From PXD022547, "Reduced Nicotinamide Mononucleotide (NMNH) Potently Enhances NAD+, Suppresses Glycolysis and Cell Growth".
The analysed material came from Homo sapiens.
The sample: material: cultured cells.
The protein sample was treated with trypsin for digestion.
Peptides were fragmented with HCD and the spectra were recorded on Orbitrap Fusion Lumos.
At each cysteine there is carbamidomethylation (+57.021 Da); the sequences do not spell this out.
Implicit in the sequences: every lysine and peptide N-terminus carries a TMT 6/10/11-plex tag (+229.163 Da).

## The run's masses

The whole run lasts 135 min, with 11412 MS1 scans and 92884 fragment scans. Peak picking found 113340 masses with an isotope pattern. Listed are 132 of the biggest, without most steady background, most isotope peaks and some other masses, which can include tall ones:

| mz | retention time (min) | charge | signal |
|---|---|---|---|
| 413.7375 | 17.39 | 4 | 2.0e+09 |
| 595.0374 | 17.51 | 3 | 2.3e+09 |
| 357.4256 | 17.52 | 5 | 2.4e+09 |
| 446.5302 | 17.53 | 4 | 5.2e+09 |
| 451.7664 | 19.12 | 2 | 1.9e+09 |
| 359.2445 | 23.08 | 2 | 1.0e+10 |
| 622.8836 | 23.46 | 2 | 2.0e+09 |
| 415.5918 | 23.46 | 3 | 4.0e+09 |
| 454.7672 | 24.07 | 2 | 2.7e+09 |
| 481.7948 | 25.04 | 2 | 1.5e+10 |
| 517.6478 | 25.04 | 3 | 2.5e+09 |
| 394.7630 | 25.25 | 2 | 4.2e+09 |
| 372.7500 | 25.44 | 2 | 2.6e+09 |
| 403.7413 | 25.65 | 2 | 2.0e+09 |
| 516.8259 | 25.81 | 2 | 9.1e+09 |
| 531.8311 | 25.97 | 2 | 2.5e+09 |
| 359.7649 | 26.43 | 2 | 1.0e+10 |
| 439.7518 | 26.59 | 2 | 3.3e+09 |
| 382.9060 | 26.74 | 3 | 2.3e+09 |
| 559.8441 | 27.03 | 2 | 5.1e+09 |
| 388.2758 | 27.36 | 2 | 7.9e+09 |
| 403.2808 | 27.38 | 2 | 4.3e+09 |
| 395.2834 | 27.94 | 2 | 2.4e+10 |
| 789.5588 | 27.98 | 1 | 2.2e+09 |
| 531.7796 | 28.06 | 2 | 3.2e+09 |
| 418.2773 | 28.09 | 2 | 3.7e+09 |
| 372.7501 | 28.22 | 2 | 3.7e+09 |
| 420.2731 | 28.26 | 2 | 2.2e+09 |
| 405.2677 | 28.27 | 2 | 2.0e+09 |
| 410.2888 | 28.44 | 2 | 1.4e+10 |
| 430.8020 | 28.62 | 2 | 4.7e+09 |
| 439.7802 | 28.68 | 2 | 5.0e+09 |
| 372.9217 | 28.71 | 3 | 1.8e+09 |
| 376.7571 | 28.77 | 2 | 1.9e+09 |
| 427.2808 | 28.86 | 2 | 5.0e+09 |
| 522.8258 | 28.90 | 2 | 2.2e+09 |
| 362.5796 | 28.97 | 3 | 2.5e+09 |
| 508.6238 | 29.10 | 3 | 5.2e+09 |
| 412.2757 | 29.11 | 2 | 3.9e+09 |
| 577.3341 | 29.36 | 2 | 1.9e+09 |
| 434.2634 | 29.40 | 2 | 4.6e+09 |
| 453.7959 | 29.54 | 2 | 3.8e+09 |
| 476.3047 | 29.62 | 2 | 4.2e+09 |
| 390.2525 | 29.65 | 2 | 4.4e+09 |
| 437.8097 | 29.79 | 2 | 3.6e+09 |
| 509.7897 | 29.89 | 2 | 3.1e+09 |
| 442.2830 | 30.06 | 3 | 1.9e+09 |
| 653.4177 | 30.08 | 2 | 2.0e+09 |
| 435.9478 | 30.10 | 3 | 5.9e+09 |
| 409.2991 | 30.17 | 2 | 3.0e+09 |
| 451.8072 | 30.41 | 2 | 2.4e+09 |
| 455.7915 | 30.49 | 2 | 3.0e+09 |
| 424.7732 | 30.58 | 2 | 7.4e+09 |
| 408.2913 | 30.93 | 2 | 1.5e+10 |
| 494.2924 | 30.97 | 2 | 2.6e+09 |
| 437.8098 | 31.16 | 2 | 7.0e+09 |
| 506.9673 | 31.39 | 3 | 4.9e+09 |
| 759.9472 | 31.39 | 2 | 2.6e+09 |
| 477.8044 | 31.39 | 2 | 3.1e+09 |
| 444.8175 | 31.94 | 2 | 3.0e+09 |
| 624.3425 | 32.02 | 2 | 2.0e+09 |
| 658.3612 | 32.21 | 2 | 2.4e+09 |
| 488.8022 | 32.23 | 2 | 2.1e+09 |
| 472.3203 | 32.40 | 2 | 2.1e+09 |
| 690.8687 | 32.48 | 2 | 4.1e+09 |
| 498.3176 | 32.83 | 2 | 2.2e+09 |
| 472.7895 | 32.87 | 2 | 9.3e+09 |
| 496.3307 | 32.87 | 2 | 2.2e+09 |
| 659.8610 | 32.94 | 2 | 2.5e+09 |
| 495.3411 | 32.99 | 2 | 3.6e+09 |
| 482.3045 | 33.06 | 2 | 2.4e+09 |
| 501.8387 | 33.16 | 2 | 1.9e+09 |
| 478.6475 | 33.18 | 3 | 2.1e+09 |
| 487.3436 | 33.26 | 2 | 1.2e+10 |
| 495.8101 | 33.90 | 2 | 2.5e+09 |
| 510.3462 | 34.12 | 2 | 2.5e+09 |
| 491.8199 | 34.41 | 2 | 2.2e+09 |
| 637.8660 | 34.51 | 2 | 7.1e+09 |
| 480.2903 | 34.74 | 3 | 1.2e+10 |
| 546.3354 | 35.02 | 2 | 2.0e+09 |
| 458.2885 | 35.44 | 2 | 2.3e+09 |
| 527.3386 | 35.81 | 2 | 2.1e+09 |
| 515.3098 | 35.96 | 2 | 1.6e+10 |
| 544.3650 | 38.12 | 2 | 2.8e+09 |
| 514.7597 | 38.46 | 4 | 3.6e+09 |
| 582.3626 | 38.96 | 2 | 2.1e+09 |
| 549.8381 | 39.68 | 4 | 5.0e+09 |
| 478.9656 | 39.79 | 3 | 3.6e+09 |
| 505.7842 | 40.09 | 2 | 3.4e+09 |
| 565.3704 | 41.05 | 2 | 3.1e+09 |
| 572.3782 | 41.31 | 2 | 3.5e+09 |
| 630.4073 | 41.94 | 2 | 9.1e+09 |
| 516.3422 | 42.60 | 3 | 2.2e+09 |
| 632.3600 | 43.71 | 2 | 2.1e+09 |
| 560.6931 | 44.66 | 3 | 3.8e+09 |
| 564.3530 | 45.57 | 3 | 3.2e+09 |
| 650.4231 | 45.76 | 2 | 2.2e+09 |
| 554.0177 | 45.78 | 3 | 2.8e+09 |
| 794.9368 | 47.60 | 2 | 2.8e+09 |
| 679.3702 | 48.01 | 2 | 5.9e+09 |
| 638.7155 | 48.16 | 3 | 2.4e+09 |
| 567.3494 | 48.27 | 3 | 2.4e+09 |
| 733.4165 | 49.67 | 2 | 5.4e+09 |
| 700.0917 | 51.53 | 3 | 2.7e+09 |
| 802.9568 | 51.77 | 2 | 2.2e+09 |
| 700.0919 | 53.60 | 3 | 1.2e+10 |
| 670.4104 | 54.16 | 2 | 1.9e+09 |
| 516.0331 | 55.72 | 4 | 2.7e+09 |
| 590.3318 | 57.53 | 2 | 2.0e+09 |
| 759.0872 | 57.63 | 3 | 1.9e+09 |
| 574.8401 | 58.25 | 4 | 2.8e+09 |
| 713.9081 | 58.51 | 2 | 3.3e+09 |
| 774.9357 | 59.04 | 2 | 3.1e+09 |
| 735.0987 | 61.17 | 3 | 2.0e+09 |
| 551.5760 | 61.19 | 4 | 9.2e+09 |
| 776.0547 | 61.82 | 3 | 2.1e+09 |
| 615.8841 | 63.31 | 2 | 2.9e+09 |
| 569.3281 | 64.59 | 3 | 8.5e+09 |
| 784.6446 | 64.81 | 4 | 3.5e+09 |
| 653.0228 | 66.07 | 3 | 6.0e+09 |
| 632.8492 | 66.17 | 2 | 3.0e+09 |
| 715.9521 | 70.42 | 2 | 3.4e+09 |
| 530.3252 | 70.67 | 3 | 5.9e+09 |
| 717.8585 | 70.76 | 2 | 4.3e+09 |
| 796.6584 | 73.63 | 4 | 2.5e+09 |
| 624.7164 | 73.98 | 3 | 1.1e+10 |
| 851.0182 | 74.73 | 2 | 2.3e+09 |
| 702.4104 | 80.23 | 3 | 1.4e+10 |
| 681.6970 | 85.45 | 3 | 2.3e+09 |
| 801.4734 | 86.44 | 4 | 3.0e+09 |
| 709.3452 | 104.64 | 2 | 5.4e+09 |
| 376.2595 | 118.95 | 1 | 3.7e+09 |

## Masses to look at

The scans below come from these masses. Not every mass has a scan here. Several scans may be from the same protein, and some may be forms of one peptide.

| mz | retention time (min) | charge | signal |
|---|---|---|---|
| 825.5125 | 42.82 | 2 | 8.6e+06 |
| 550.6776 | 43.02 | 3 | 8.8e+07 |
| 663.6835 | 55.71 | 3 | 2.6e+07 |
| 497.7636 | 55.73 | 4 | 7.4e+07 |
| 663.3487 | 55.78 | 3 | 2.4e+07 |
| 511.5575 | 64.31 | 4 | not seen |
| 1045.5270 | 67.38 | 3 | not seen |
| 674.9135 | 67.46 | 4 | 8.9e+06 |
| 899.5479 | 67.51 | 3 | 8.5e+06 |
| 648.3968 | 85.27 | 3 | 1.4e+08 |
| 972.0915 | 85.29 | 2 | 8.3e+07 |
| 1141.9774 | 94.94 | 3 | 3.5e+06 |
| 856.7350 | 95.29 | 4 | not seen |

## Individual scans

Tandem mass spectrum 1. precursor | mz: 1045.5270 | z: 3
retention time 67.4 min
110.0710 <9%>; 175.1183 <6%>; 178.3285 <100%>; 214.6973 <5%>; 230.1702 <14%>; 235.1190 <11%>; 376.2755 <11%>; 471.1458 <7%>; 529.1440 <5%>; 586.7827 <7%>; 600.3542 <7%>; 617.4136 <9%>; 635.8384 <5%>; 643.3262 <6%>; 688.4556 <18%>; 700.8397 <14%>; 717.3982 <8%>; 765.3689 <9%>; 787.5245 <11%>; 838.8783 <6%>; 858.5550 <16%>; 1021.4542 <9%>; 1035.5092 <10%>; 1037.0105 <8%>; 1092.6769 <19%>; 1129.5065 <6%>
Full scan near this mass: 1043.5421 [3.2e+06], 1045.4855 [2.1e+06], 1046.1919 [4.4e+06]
Annotated peaks: 376.28 = y1, 617.41 = y4, 688.46 = y5, 787.52 = y6, 858.56 = y7, 1092.68 = y9, 600.35 = b4, 1035.51 = b8, 586.78 = b9++, 643.33 = b10++, 700.84 = b11++, 765.37 = b12++, 838.88 = b13++, 1021.45 = b16++, 1129.51 = b18-H2O++, 235.12 = int(PH), 110.07 = H immonium, 230.17 = intact tag
First choice: AALDCSTSHLDEFYSDPHAVAGALK with an M+1 precursor
Est. probability: 99%

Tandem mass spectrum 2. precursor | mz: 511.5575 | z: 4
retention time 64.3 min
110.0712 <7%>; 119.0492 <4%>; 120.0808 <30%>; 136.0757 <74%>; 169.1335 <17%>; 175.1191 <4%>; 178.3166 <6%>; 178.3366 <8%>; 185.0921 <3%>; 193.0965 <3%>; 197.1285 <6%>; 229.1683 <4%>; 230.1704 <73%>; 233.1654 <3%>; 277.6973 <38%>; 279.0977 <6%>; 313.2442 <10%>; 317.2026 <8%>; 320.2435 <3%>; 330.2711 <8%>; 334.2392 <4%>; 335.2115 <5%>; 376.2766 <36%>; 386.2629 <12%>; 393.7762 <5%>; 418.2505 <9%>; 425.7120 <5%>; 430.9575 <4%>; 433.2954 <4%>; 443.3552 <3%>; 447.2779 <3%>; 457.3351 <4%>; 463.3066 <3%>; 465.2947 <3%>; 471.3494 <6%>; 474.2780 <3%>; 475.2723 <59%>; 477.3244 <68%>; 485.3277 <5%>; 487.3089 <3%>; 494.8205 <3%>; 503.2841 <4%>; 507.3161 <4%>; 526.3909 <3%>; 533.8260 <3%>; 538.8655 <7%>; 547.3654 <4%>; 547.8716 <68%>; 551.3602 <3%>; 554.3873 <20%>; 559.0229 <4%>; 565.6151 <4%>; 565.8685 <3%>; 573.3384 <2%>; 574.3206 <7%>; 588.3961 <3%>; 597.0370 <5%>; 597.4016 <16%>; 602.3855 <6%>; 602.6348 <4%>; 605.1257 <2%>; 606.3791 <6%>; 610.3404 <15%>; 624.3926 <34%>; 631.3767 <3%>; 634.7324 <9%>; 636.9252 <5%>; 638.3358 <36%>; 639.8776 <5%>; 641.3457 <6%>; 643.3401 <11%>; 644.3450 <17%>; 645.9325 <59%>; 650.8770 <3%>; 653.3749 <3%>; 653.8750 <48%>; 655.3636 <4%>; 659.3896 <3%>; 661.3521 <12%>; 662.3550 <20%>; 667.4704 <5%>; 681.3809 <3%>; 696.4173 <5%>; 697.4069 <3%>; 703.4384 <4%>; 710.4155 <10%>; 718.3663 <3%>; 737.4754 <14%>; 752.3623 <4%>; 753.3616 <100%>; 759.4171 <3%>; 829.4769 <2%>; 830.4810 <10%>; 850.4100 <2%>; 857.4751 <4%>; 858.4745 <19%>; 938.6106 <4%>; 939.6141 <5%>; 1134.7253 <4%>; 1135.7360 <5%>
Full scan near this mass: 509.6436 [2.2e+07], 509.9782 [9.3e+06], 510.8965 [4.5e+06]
Annotated peaks: 376.28 = y1, 477.32 = y2, 624.39 = y3, 737.48 = y4, 547.87 = y5++, 597.40 = y6++, 645.93 = y7++, 430.96 = y7+++, 317.20 = b1, 418.25 = b2, 475.27 = b3, 638.34 = b4, 753.36 = b5, 850.41 = b6, 653.88 = b8++, 710.42 = b9++, 606.38 = y3-H2O, 538.87 = y5-H2O++, 588.40 = y6-H2O++, 636.93 = y7-H2O++, 447.28 = a3, 610.34 = a4, 169.13 = int(PV-CO), 197.13 = int(PV), 279.10 = int(YD), 443.36 = int(KL-CO), 457.34 = int(VK), 471.35 = int(KL), 554.39 = int(PVK), 667.47 = int(PVKL), 120.08 = F immonium, 136.08 = Y immonium, 230.17 = intact tag
First choice: STGYDPVKLFTK
Est. probability: 99%

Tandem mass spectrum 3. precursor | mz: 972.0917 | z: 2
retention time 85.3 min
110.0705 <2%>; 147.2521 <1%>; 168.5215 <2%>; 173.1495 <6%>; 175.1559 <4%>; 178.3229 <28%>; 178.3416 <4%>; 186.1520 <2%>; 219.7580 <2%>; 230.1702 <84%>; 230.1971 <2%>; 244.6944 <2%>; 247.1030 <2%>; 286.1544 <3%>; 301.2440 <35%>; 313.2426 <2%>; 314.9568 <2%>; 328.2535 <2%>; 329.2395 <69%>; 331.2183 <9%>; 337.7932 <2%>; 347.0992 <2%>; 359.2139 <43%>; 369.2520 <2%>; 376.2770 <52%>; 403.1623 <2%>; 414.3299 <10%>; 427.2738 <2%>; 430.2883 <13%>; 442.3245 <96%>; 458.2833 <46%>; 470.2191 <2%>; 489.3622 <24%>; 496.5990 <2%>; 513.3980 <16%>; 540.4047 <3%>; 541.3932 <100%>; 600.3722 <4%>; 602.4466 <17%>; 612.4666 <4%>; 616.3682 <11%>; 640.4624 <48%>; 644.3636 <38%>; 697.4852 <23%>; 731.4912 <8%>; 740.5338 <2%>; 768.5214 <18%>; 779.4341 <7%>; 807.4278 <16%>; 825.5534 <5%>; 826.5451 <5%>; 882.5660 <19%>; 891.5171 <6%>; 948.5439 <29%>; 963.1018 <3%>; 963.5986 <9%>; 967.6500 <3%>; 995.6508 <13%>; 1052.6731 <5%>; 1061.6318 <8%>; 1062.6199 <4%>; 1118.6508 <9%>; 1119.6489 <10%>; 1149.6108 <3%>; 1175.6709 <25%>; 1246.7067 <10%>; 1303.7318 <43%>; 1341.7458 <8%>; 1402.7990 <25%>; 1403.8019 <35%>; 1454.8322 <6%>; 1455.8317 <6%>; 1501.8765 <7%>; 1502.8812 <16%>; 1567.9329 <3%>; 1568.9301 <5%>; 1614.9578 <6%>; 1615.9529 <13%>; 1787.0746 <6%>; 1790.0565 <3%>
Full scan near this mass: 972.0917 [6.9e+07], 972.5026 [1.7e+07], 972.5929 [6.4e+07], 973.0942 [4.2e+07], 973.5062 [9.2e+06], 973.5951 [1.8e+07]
Annotated peaks: 376.28 = y1, 489.36 = y2, 602.45 = y3, 731.49 = y4, 891.52 = y5, 948.54 = y6, 1061.63 = y7, 1118.65 = y8, 1175.67 = y9, 1246.71 = y10, 1303.73 = y11, 1402.80 = y12, 1501.88 = y13, 1614.96 = y14, 329.24 = b1, 442.32 = b2, 541.39 = b3, 640.46 = b4, 697.49 = b5, 768.52 = b6, 882.57 = b8, 995.65 = b9, 1052.67 = b10, 1341.75 = b12, 1454.83 = b13, 301.24 = a1, 414.33 = a2, 513.40 = a3, 612.47 = a4, 967.65 = a9, 369.25 = int(LVVG), 230.17 = intact tag, 1119.65 = y8 isotope, 1403.80 = y12 isotope, 1455.83 = b13 isotope
First choice: VLVVGAGGIGCELLK
Est. probability: 99%

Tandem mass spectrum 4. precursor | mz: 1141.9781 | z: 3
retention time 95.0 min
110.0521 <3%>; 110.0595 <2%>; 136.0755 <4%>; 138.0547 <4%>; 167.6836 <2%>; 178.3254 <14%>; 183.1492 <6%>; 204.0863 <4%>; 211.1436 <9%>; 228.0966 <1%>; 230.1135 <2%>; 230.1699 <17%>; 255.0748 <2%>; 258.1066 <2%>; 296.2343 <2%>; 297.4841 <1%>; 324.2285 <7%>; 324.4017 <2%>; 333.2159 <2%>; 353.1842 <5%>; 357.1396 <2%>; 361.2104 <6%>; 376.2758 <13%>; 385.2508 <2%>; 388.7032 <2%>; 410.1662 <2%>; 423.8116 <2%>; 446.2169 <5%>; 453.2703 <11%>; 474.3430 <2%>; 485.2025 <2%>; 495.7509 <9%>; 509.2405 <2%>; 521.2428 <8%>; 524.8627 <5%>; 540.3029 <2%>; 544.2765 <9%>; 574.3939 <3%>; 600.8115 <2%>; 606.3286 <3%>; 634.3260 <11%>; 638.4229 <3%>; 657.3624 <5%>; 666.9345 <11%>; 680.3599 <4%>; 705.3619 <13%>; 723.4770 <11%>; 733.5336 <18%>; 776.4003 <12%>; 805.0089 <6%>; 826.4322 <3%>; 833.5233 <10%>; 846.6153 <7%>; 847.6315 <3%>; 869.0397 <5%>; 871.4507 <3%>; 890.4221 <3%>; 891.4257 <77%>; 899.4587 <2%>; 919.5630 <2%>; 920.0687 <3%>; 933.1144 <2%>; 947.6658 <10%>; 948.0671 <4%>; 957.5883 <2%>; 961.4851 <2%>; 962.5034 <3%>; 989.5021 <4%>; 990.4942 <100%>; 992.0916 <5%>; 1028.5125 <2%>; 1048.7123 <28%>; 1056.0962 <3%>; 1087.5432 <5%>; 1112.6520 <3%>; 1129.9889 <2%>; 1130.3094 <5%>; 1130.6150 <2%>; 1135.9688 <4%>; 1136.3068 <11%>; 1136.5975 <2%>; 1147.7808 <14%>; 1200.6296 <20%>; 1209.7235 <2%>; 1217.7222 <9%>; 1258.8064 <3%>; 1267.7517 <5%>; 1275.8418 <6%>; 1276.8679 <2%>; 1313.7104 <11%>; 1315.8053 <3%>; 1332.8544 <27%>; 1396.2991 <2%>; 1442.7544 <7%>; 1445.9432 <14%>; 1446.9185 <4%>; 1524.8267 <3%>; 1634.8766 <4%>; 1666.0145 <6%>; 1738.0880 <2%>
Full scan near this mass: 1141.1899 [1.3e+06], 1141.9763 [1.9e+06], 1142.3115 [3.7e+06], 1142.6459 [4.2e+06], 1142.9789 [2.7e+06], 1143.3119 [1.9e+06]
Annotated peaks: 376.28 = y1, 733.53 = y2, 846.62 = y3, 423.81 = y3++, 947.67 = y4, 1048.71 = y5, 524.86 = y5++, 1147.78 = y6, 574.39 = y6++, 1275.84 = y7, 638.42 = y7++, 1332.85 = y8, 666.93 = y8++, 1445.94 = y9, 723.48 = y9++, 805.01 = y10++, 1666.01 = y11, 833.52 = y11++, 869.04 = y12++, 919.56 = y13++, 948.07 = y14++, 1112.65 = y17++, 1217.72 = y19++, 361.21 = b1, 521.24 = b2, 634.33 = b3, 705.36 = b4, 776.40 = b5, 891.43 = b6, 990.49 = b7, 1087.54 = b8, 1200.63 = b9, 1313.71 = b10, 1442.75 = b11, 1524.83 = b25++, 1258.81 = y7-NH3, 333.22 = a1, 606.33 = a3, 962.50 = a7, 1135.97 = parent-H2O+++, 1136.31 = parent-NH3+++, 183.15 = int(PL-CO), 211.14 = int(PL), 230.11 = int(GTA), 258.11 = int(AAD), 324.23 = int(PLI), 453.27 = int(PLIE), 540.30 = int(PLIES), 136.08 = Y immonium, 230.17 = intact tag, 920.07 = y13++ isotope
First choice: MCLAADVPLIESGTAGYLGQVTTIKK
Est. probability: 99%

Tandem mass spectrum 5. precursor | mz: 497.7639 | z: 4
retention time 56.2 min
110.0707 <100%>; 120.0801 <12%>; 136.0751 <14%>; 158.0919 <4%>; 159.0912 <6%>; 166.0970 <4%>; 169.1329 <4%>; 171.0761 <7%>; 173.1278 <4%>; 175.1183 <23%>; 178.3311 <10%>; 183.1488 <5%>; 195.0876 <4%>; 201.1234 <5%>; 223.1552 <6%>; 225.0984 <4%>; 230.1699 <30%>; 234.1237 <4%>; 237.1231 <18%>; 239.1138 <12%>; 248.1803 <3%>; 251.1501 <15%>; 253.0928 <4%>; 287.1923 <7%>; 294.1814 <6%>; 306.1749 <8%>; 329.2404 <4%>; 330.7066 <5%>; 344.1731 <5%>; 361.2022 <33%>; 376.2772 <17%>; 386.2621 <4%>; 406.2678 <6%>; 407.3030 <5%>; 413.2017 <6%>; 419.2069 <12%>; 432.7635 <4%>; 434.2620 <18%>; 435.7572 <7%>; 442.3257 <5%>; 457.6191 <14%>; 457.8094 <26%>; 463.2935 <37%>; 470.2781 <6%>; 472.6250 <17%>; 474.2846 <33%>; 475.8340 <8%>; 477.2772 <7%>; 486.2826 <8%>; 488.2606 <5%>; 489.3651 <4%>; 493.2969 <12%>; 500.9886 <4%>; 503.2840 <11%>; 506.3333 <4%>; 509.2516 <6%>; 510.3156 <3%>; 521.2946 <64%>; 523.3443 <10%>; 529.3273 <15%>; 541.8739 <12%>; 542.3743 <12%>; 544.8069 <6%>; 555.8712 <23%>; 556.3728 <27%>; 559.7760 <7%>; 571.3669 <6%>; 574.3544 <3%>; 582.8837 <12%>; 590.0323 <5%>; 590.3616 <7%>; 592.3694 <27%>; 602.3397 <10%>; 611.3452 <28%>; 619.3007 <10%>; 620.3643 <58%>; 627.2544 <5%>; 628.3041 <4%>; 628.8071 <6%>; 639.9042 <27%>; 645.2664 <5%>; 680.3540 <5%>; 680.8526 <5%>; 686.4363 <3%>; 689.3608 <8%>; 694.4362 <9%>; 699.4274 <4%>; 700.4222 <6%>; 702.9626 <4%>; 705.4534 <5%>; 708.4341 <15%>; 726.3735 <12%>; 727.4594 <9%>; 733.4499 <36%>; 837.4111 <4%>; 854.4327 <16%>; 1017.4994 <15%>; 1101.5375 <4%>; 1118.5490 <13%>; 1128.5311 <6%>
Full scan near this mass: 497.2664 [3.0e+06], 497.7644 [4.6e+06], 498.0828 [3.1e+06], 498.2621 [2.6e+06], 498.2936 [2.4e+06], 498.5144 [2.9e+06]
Annotated peaks: 175.12 = y1, 361.20 = y2, 474.28 = y3, 611.35 = y4, 306.17 = y4++, 726.37 = y5, 854.43 = y6, 1017.50 = y7, 509.25 = y7++, 1118.55 = y8, 559.78 = y8++, 628.30 = y9++, 419.21 = y9+++, 287.19 = b1, 434.26 = b2, 521.29 = b3, 620.36 = b4, 733.45 = b5, 435.76 = b6++, 486.28 = b7++, 689.36 = b10++, 158.09 = y1-NH3, 344.17 = y2-NH3, 837.41 = y6-NH3, 619.30 = y9-H2O++, 503.28 = b3-H2O, 477.28 = b7-H2O++, 680.35 = b10-H2O++, 406.27 = a2, 493.30 = a3, 592.37 = a4, 705.45 = a5, 223.16 = int(LH-CO), 225.10 = int(DH-CO), 239.11 = int(HT), 251.15 = int(LH), 253.09 = int(DH), 110.07 = H immonium, 120.08 = F immonium, 136.08 = Y immonium, 159.09 = W immonium, 230.17 = intact tag, 628.81 = y9++ isotope, 680.85 = b10-H2O++ isotope
First choice: GFSVLHTYQDHLWR
Est. probability: 99%

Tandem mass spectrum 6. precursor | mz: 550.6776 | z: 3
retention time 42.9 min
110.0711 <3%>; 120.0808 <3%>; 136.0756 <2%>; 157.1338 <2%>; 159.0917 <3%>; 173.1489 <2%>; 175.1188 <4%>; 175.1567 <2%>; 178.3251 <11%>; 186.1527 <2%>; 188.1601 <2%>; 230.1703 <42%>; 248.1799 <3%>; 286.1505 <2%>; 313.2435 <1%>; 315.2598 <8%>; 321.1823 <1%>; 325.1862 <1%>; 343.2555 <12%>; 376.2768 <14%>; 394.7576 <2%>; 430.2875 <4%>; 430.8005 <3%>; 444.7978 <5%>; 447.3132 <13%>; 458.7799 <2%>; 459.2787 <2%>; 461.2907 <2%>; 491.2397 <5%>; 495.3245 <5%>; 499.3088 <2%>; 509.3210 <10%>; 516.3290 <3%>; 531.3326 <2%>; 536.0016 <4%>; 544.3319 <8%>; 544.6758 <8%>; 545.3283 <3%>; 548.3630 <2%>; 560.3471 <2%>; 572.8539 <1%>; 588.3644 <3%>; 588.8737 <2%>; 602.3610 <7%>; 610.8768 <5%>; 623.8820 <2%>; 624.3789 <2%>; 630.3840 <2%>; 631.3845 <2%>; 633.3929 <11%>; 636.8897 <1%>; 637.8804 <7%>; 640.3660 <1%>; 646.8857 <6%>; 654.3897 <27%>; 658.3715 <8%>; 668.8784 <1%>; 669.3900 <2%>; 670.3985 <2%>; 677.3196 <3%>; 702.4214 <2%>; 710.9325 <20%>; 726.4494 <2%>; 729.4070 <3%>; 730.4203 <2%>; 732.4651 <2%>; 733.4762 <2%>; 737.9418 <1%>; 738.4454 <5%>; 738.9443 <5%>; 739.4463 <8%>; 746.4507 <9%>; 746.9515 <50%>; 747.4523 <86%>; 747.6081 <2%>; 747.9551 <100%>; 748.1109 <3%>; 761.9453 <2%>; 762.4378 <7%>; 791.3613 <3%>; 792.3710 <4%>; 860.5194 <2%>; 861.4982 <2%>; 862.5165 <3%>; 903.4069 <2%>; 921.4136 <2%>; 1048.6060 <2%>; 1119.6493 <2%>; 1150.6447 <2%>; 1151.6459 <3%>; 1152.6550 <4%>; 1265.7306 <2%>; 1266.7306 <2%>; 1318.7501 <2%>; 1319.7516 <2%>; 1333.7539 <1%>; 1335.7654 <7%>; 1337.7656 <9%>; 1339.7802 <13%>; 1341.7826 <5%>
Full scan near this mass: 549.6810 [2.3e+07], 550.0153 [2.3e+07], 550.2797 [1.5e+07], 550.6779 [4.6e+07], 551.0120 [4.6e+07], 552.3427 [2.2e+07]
Annotated peaks: 376.28 = y1, 447.31 = y2, 633.39 = y3, 762.44 = y4, 560.35 = y5++, 610.88 = y6++, 654.39 = y7++, 343.26 = b1, 430.29 = b2, 531.33 = b3, 444.80 = b4++, 509.32 = b5++, 602.36 = b6++, 637.88 = b7++, 315.26 = a1, 544.68 = parent-H2O+++, 159.09 = W immonium, 230.17 = intact tag
First choice: ISTKEWAK
Est. probability: 99%

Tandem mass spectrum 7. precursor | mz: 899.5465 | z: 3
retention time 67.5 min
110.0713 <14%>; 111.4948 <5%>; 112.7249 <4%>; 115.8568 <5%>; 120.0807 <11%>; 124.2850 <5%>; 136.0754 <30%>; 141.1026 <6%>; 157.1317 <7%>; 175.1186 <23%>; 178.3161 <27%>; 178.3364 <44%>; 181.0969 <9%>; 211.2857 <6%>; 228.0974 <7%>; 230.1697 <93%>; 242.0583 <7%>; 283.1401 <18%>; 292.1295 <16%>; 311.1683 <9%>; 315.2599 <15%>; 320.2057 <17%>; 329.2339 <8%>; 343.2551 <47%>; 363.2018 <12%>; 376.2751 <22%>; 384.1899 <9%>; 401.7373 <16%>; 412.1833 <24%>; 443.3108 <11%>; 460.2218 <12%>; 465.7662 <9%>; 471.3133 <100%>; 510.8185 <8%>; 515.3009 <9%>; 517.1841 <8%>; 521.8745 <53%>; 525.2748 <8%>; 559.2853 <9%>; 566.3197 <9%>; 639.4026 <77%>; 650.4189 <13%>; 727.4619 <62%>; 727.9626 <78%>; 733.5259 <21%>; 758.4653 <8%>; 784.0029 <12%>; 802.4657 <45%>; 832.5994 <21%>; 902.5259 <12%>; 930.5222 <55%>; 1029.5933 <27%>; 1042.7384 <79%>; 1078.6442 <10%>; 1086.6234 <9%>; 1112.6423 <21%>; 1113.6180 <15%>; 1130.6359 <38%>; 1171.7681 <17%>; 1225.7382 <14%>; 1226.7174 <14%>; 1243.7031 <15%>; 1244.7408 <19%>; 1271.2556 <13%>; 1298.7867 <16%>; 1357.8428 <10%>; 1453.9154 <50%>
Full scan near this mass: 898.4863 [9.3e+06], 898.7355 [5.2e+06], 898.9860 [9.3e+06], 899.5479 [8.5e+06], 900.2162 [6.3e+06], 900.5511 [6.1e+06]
Annotated peaks: 376.28 = y1, 733.53 = y2, 832.60 = y3, 1042.74 = y5, 521.87 = y5++, 1171.77 = y6, 650.42 = y7++, 1453.92 = y9, 727.46 = y9++, 784.00 = y10++, 343.26 = b1, 471.31 = b2, 639.40 = b4, 802.47 = b5, 930.52 = b6, 1029.59 = b7, 1130.64 = b8, 1112.64 = b8-H2O, 1113.62 = b8-NH3, 315.26 = a1, 443.31 = a2, 902.53 = a6, 283.14 = int(PGQ), 292.13 = int(YQ), 412.18 = int(PGQE), 460.22 = int(QPAY), 559.29 = int(PAYQV), 136.08 = Y immonium, 230.17 = intact tag, 727.96 = y9++ isotope
First choice: LQPAYQVTLPGQEPIVKK
Est. probability: 99%

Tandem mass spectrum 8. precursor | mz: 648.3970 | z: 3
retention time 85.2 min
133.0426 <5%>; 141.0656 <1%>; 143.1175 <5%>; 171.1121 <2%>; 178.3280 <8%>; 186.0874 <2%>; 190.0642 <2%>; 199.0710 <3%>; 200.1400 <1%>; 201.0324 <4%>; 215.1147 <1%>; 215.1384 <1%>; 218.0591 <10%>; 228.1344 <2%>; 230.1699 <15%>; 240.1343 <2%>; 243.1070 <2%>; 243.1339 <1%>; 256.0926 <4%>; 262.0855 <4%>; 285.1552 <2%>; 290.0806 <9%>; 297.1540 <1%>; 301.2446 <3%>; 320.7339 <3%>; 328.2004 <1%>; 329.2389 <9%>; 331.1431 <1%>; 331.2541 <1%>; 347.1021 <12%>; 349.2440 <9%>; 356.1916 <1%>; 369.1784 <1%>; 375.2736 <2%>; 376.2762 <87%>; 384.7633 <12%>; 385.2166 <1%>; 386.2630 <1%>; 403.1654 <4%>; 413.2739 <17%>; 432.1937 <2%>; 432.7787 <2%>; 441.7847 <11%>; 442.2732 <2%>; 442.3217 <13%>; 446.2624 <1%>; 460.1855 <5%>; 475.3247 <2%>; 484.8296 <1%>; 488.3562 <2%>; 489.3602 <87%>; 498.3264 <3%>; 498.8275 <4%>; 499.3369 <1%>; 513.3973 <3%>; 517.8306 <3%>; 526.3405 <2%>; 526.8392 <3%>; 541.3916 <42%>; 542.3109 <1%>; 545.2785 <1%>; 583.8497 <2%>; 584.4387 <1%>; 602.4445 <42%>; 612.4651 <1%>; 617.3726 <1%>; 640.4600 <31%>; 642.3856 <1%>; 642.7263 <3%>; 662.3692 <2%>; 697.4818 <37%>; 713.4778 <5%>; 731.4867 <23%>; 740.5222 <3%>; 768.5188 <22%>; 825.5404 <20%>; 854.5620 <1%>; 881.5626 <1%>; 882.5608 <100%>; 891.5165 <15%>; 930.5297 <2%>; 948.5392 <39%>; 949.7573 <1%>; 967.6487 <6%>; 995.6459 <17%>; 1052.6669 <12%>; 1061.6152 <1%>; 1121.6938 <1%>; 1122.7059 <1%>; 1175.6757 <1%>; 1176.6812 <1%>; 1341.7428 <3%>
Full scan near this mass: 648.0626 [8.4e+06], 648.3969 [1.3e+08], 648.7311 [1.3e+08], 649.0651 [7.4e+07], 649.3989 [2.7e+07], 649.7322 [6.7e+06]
Same neutral mass as scan 3, in a different charge state and at about the same time. The peaks in common include that scan's y1, y2, y3, y4, y5, y6, y7 and y9.
Annotated peaks: 376.28 = y1, 489.36 = y2, 602.44 = y3, 731.49 = y4, 891.52 = y5, 446.26 = y5++, 948.54 = y6, 1061.62 = y7, 1175.68 = y9, 329.24 = b1, 442.32 = b2, 541.39 = b3, 640.46 = b4, 697.48 = b5, 768.52 = b6, 825.54 = b7, 882.56 = b8, 995.65 = b9, 1052.67 = b10, 1341.74 = b12, 713.48 = y4-H2O, 930.53 = y6-H2O, 301.24 = a1, 513.40 = a3, 612.47 = a4, 740.52 = a6, 854.56 = a8, 967.65 = a9, 642.73 = parent-NH3+++, 143.12 = int(GI-CO), 171.11 = int(GI), 186.09 = int(GAG), 190.06 = int(GC-CO), 215.14 = int(EL-CO), 218.06 = int(GC), 228.13 = int(VGA), 243.11 = int(GAGG), 243.13 = int(EL), 262.09 = int(CE-CO), 285.16 = int(VGAG), 290.08 = int(CE), 331.14 = int(IGC), 347.10 = int(GCE), 403.17 = int(CEL), 460.19 = int(IGCE), 133.04 = C(cam) immonium, 230.17 = intact tag, 1176.68 = y9 isotope
First choice: VLVVGAGGIGCELLK
Est. probability: 99%

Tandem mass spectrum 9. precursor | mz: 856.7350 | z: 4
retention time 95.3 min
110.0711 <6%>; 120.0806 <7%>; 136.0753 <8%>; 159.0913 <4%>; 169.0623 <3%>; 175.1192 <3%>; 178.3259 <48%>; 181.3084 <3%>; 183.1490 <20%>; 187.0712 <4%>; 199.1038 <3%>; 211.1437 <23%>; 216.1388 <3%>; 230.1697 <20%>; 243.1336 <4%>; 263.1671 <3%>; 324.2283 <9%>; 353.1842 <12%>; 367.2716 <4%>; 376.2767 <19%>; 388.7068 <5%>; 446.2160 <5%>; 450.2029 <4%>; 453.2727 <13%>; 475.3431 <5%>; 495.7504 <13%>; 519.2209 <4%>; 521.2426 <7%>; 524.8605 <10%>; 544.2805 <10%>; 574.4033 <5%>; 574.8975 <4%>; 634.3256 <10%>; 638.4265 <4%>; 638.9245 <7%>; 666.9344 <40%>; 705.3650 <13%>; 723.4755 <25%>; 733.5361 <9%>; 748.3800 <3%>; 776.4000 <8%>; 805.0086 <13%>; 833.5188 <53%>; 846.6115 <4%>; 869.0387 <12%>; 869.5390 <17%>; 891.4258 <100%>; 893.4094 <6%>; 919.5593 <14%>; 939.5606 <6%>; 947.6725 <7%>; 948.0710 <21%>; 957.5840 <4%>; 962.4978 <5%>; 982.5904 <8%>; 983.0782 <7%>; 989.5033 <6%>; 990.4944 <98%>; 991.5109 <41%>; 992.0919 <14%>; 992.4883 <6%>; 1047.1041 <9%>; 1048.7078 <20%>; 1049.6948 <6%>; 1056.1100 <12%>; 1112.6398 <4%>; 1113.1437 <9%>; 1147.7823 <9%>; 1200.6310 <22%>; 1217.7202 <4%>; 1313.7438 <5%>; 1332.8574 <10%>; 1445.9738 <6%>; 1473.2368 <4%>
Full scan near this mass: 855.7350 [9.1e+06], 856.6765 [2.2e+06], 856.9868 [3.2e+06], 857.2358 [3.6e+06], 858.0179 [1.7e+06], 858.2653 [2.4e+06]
The same neutral mass as scan 4, at another charge and at about the same time. The peaks in common include that scan's y9++, y10++, y11++, y12++, y13++, y14++, y17++ and y19++.
Annotated peaks: 376.28 = y1, 733.54 = y2, 367.27 = y2++, 846.61 = y3, 947.67 = y4, 1048.71 = y5, 524.86 = y5++, 1147.78 = y6, 638.43 = y7++, 1332.86 = y8, 666.93 = y8++, 723.48 = y9++, 805.01 = y10++, 833.52 = y11++, 869.04 = y12++, 919.56 = y13++, 948.07 = y14++, 1056.11 = y16++, 1112.64 = y17++, 1217.72 = y19++, 521.24 = b2, 634.33 = b3, 705.37 = b4, 776.40 = b5, 891.43 = b6, 990.49 = b7, 1200.63 = b9, 939.56 = y14-NH3++, 982.59 = y15-H2O++, 983.08 = y15-NH3++, 1047.10 = y16-H2O++, 962.50 = a7, 183.15 = int(PL-CO), 187.07 = int(AD), 211.14 = int(PL), 243.13 = int(IE), 324.23 = int(PLI), 453.27 = int(PLIE), 136.08 = Y immonium, 230.17 = intact tag, 869.54 = y12++ isotope, 1113.14 = y17++ isotope
First choice: MCLAADVPLIESGTAGYLGQVTTIKK
Est. probability: 99%

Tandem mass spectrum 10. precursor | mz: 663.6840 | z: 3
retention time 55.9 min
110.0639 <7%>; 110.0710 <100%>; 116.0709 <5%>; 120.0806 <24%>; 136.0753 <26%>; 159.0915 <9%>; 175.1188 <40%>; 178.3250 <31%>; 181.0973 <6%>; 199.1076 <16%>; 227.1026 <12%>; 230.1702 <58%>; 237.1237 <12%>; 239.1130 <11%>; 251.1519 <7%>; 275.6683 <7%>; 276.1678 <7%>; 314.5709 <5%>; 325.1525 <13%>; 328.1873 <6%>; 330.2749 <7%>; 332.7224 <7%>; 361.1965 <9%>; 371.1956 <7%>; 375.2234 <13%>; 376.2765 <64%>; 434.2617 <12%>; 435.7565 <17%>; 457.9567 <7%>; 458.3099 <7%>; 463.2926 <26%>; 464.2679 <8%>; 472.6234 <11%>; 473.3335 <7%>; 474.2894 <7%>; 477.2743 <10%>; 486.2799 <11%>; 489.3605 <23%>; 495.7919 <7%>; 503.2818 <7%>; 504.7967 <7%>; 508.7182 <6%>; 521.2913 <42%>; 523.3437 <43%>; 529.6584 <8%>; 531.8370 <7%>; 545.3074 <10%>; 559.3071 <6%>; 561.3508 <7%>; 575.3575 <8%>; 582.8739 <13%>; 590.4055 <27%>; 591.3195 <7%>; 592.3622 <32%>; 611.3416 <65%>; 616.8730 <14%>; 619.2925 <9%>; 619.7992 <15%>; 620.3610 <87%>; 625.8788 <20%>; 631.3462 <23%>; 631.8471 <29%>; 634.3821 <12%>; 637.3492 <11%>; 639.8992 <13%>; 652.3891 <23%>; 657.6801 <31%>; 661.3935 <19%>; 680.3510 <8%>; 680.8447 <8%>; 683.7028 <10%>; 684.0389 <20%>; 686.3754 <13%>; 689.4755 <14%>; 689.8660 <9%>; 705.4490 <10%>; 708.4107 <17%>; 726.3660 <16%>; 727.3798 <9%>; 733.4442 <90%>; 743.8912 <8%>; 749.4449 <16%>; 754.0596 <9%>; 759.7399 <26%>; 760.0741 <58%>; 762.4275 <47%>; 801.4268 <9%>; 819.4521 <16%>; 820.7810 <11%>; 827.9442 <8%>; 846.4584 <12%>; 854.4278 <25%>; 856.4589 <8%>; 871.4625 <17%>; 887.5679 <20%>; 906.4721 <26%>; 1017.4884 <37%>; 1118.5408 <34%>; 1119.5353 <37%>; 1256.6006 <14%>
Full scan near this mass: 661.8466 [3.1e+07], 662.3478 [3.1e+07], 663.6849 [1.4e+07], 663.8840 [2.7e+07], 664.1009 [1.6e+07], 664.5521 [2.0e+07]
Annotated peaks: 175.12 = y1, 361.20 = y2, 474.29 = y3, 611.34 = y4, 726.37 = y5, 854.43 = y6, 1017.49 = y7, 1118.54 = y8, 434.26 = b2, 521.29 = b3, 620.36 = b4, 733.44 = b5, 435.76 = b6++, 486.28 = b7++, 631.85 = b9++, 619.29 = y9-H2O++, 503.28 = b3-H2O, 477.27 = b7-H2O++, 680.35 = b10-H2O++, 680.84 = b10-NH3++, 592.36 = a4, 705.45 = a5, 657.68 = parent-NH3+++, 110.07 = H immonium, 120.08 = F immonium, 136.08 = Y immonium, 159.09 = W immonium, 230.17 = intact tag, 619.80 = y9-H2O++ isotope, 1119.54 = y8 isotope
First choice: GFSVLHTYQDHLWR with an M+1 precursor
Est. probability: 99%

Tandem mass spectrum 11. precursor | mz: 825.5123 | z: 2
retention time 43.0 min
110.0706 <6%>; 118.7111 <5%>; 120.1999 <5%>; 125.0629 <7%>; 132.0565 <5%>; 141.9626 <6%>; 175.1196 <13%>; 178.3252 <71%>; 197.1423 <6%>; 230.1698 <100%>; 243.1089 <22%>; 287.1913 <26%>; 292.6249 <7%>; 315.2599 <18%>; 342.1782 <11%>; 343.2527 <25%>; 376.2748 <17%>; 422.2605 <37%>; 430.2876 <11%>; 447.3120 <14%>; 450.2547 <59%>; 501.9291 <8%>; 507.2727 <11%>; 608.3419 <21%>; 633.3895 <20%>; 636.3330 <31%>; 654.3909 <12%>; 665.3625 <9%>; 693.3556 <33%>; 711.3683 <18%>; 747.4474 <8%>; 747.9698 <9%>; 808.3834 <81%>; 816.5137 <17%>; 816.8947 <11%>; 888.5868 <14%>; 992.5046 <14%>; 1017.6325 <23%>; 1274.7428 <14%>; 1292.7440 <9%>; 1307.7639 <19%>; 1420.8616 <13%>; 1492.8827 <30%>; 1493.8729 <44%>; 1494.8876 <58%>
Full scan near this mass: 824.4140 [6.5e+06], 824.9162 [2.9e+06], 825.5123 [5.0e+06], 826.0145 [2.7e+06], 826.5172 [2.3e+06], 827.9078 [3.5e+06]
Same neutral mass as scan 6, in a different charge state and at about the same time. Recurring here: that scan's b1, b2, y1, y2, y3 and y7++.
Annotated peaks: 376.27 = y1, 447.31 = y2, 633.39 = y3, 1307.76 = y7, 654.39 = y7++, 343.25 = b1, 430.29 = b2, 888.59 = b4, 1017.63 = b5, 1274.74 = b7, 315.26 = a1, 816.51 = parent-H2O++, 230.17 = intact tag
First choice: ISTKEWAK
Est. probability: 99%

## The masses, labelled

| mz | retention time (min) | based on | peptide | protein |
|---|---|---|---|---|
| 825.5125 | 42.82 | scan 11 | ISTKEWAK | UBA2 |
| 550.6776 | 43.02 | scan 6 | ISTKEWAK | UBA2 |
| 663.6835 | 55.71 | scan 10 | GFSVLHTYQDHLWR with an M+1 precursor | EIF2D |
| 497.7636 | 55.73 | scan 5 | GFSVLHTYQDHLWR | EIF2D |
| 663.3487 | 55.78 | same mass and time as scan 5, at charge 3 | GFSVLHTYQDHLWR | EIF2D |
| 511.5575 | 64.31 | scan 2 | STGYDPVKLFTK | UBA2 |
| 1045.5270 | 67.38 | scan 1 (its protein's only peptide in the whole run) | AALDCSTSHLDEFYSDPHAVAGALK with an M+1 precursor | ARHGAP17 (rests on one peptide) |
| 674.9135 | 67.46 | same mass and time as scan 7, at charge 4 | LQPAYQVTLPGQEPIVKK | EIF2D |
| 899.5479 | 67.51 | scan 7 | LQPAYQVTLPGQEPIVKK | EIF2D |
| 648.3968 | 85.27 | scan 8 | VLVVGAGGIGCELLK | UBA2 |
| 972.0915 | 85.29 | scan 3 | VLVVGAGGIGCELLK | UBA2 |
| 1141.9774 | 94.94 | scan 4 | MCLAADVPLIESGTAGYLGQVTTIKK | UBA2 |
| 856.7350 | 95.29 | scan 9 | MCLAADVPLIESGTAGYLGQVTTIKK | UBA2 |

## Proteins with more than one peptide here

- Scans 2, 3, 4, 6, 8, 9 and 11: 4 peptides of SUMO-activating enzyme subunit 2 (UBA2, Q9UBT2). These scans cover residues 20-34, 128-153 and 238-257 of its 640 residues.
- Scans 5, 7 and 10: 2 peptides of Eukaryotic translation initiation factor 2D (EIF2D, P41214). These scans cover residues 165-178 and 468-485 of its 584 residues.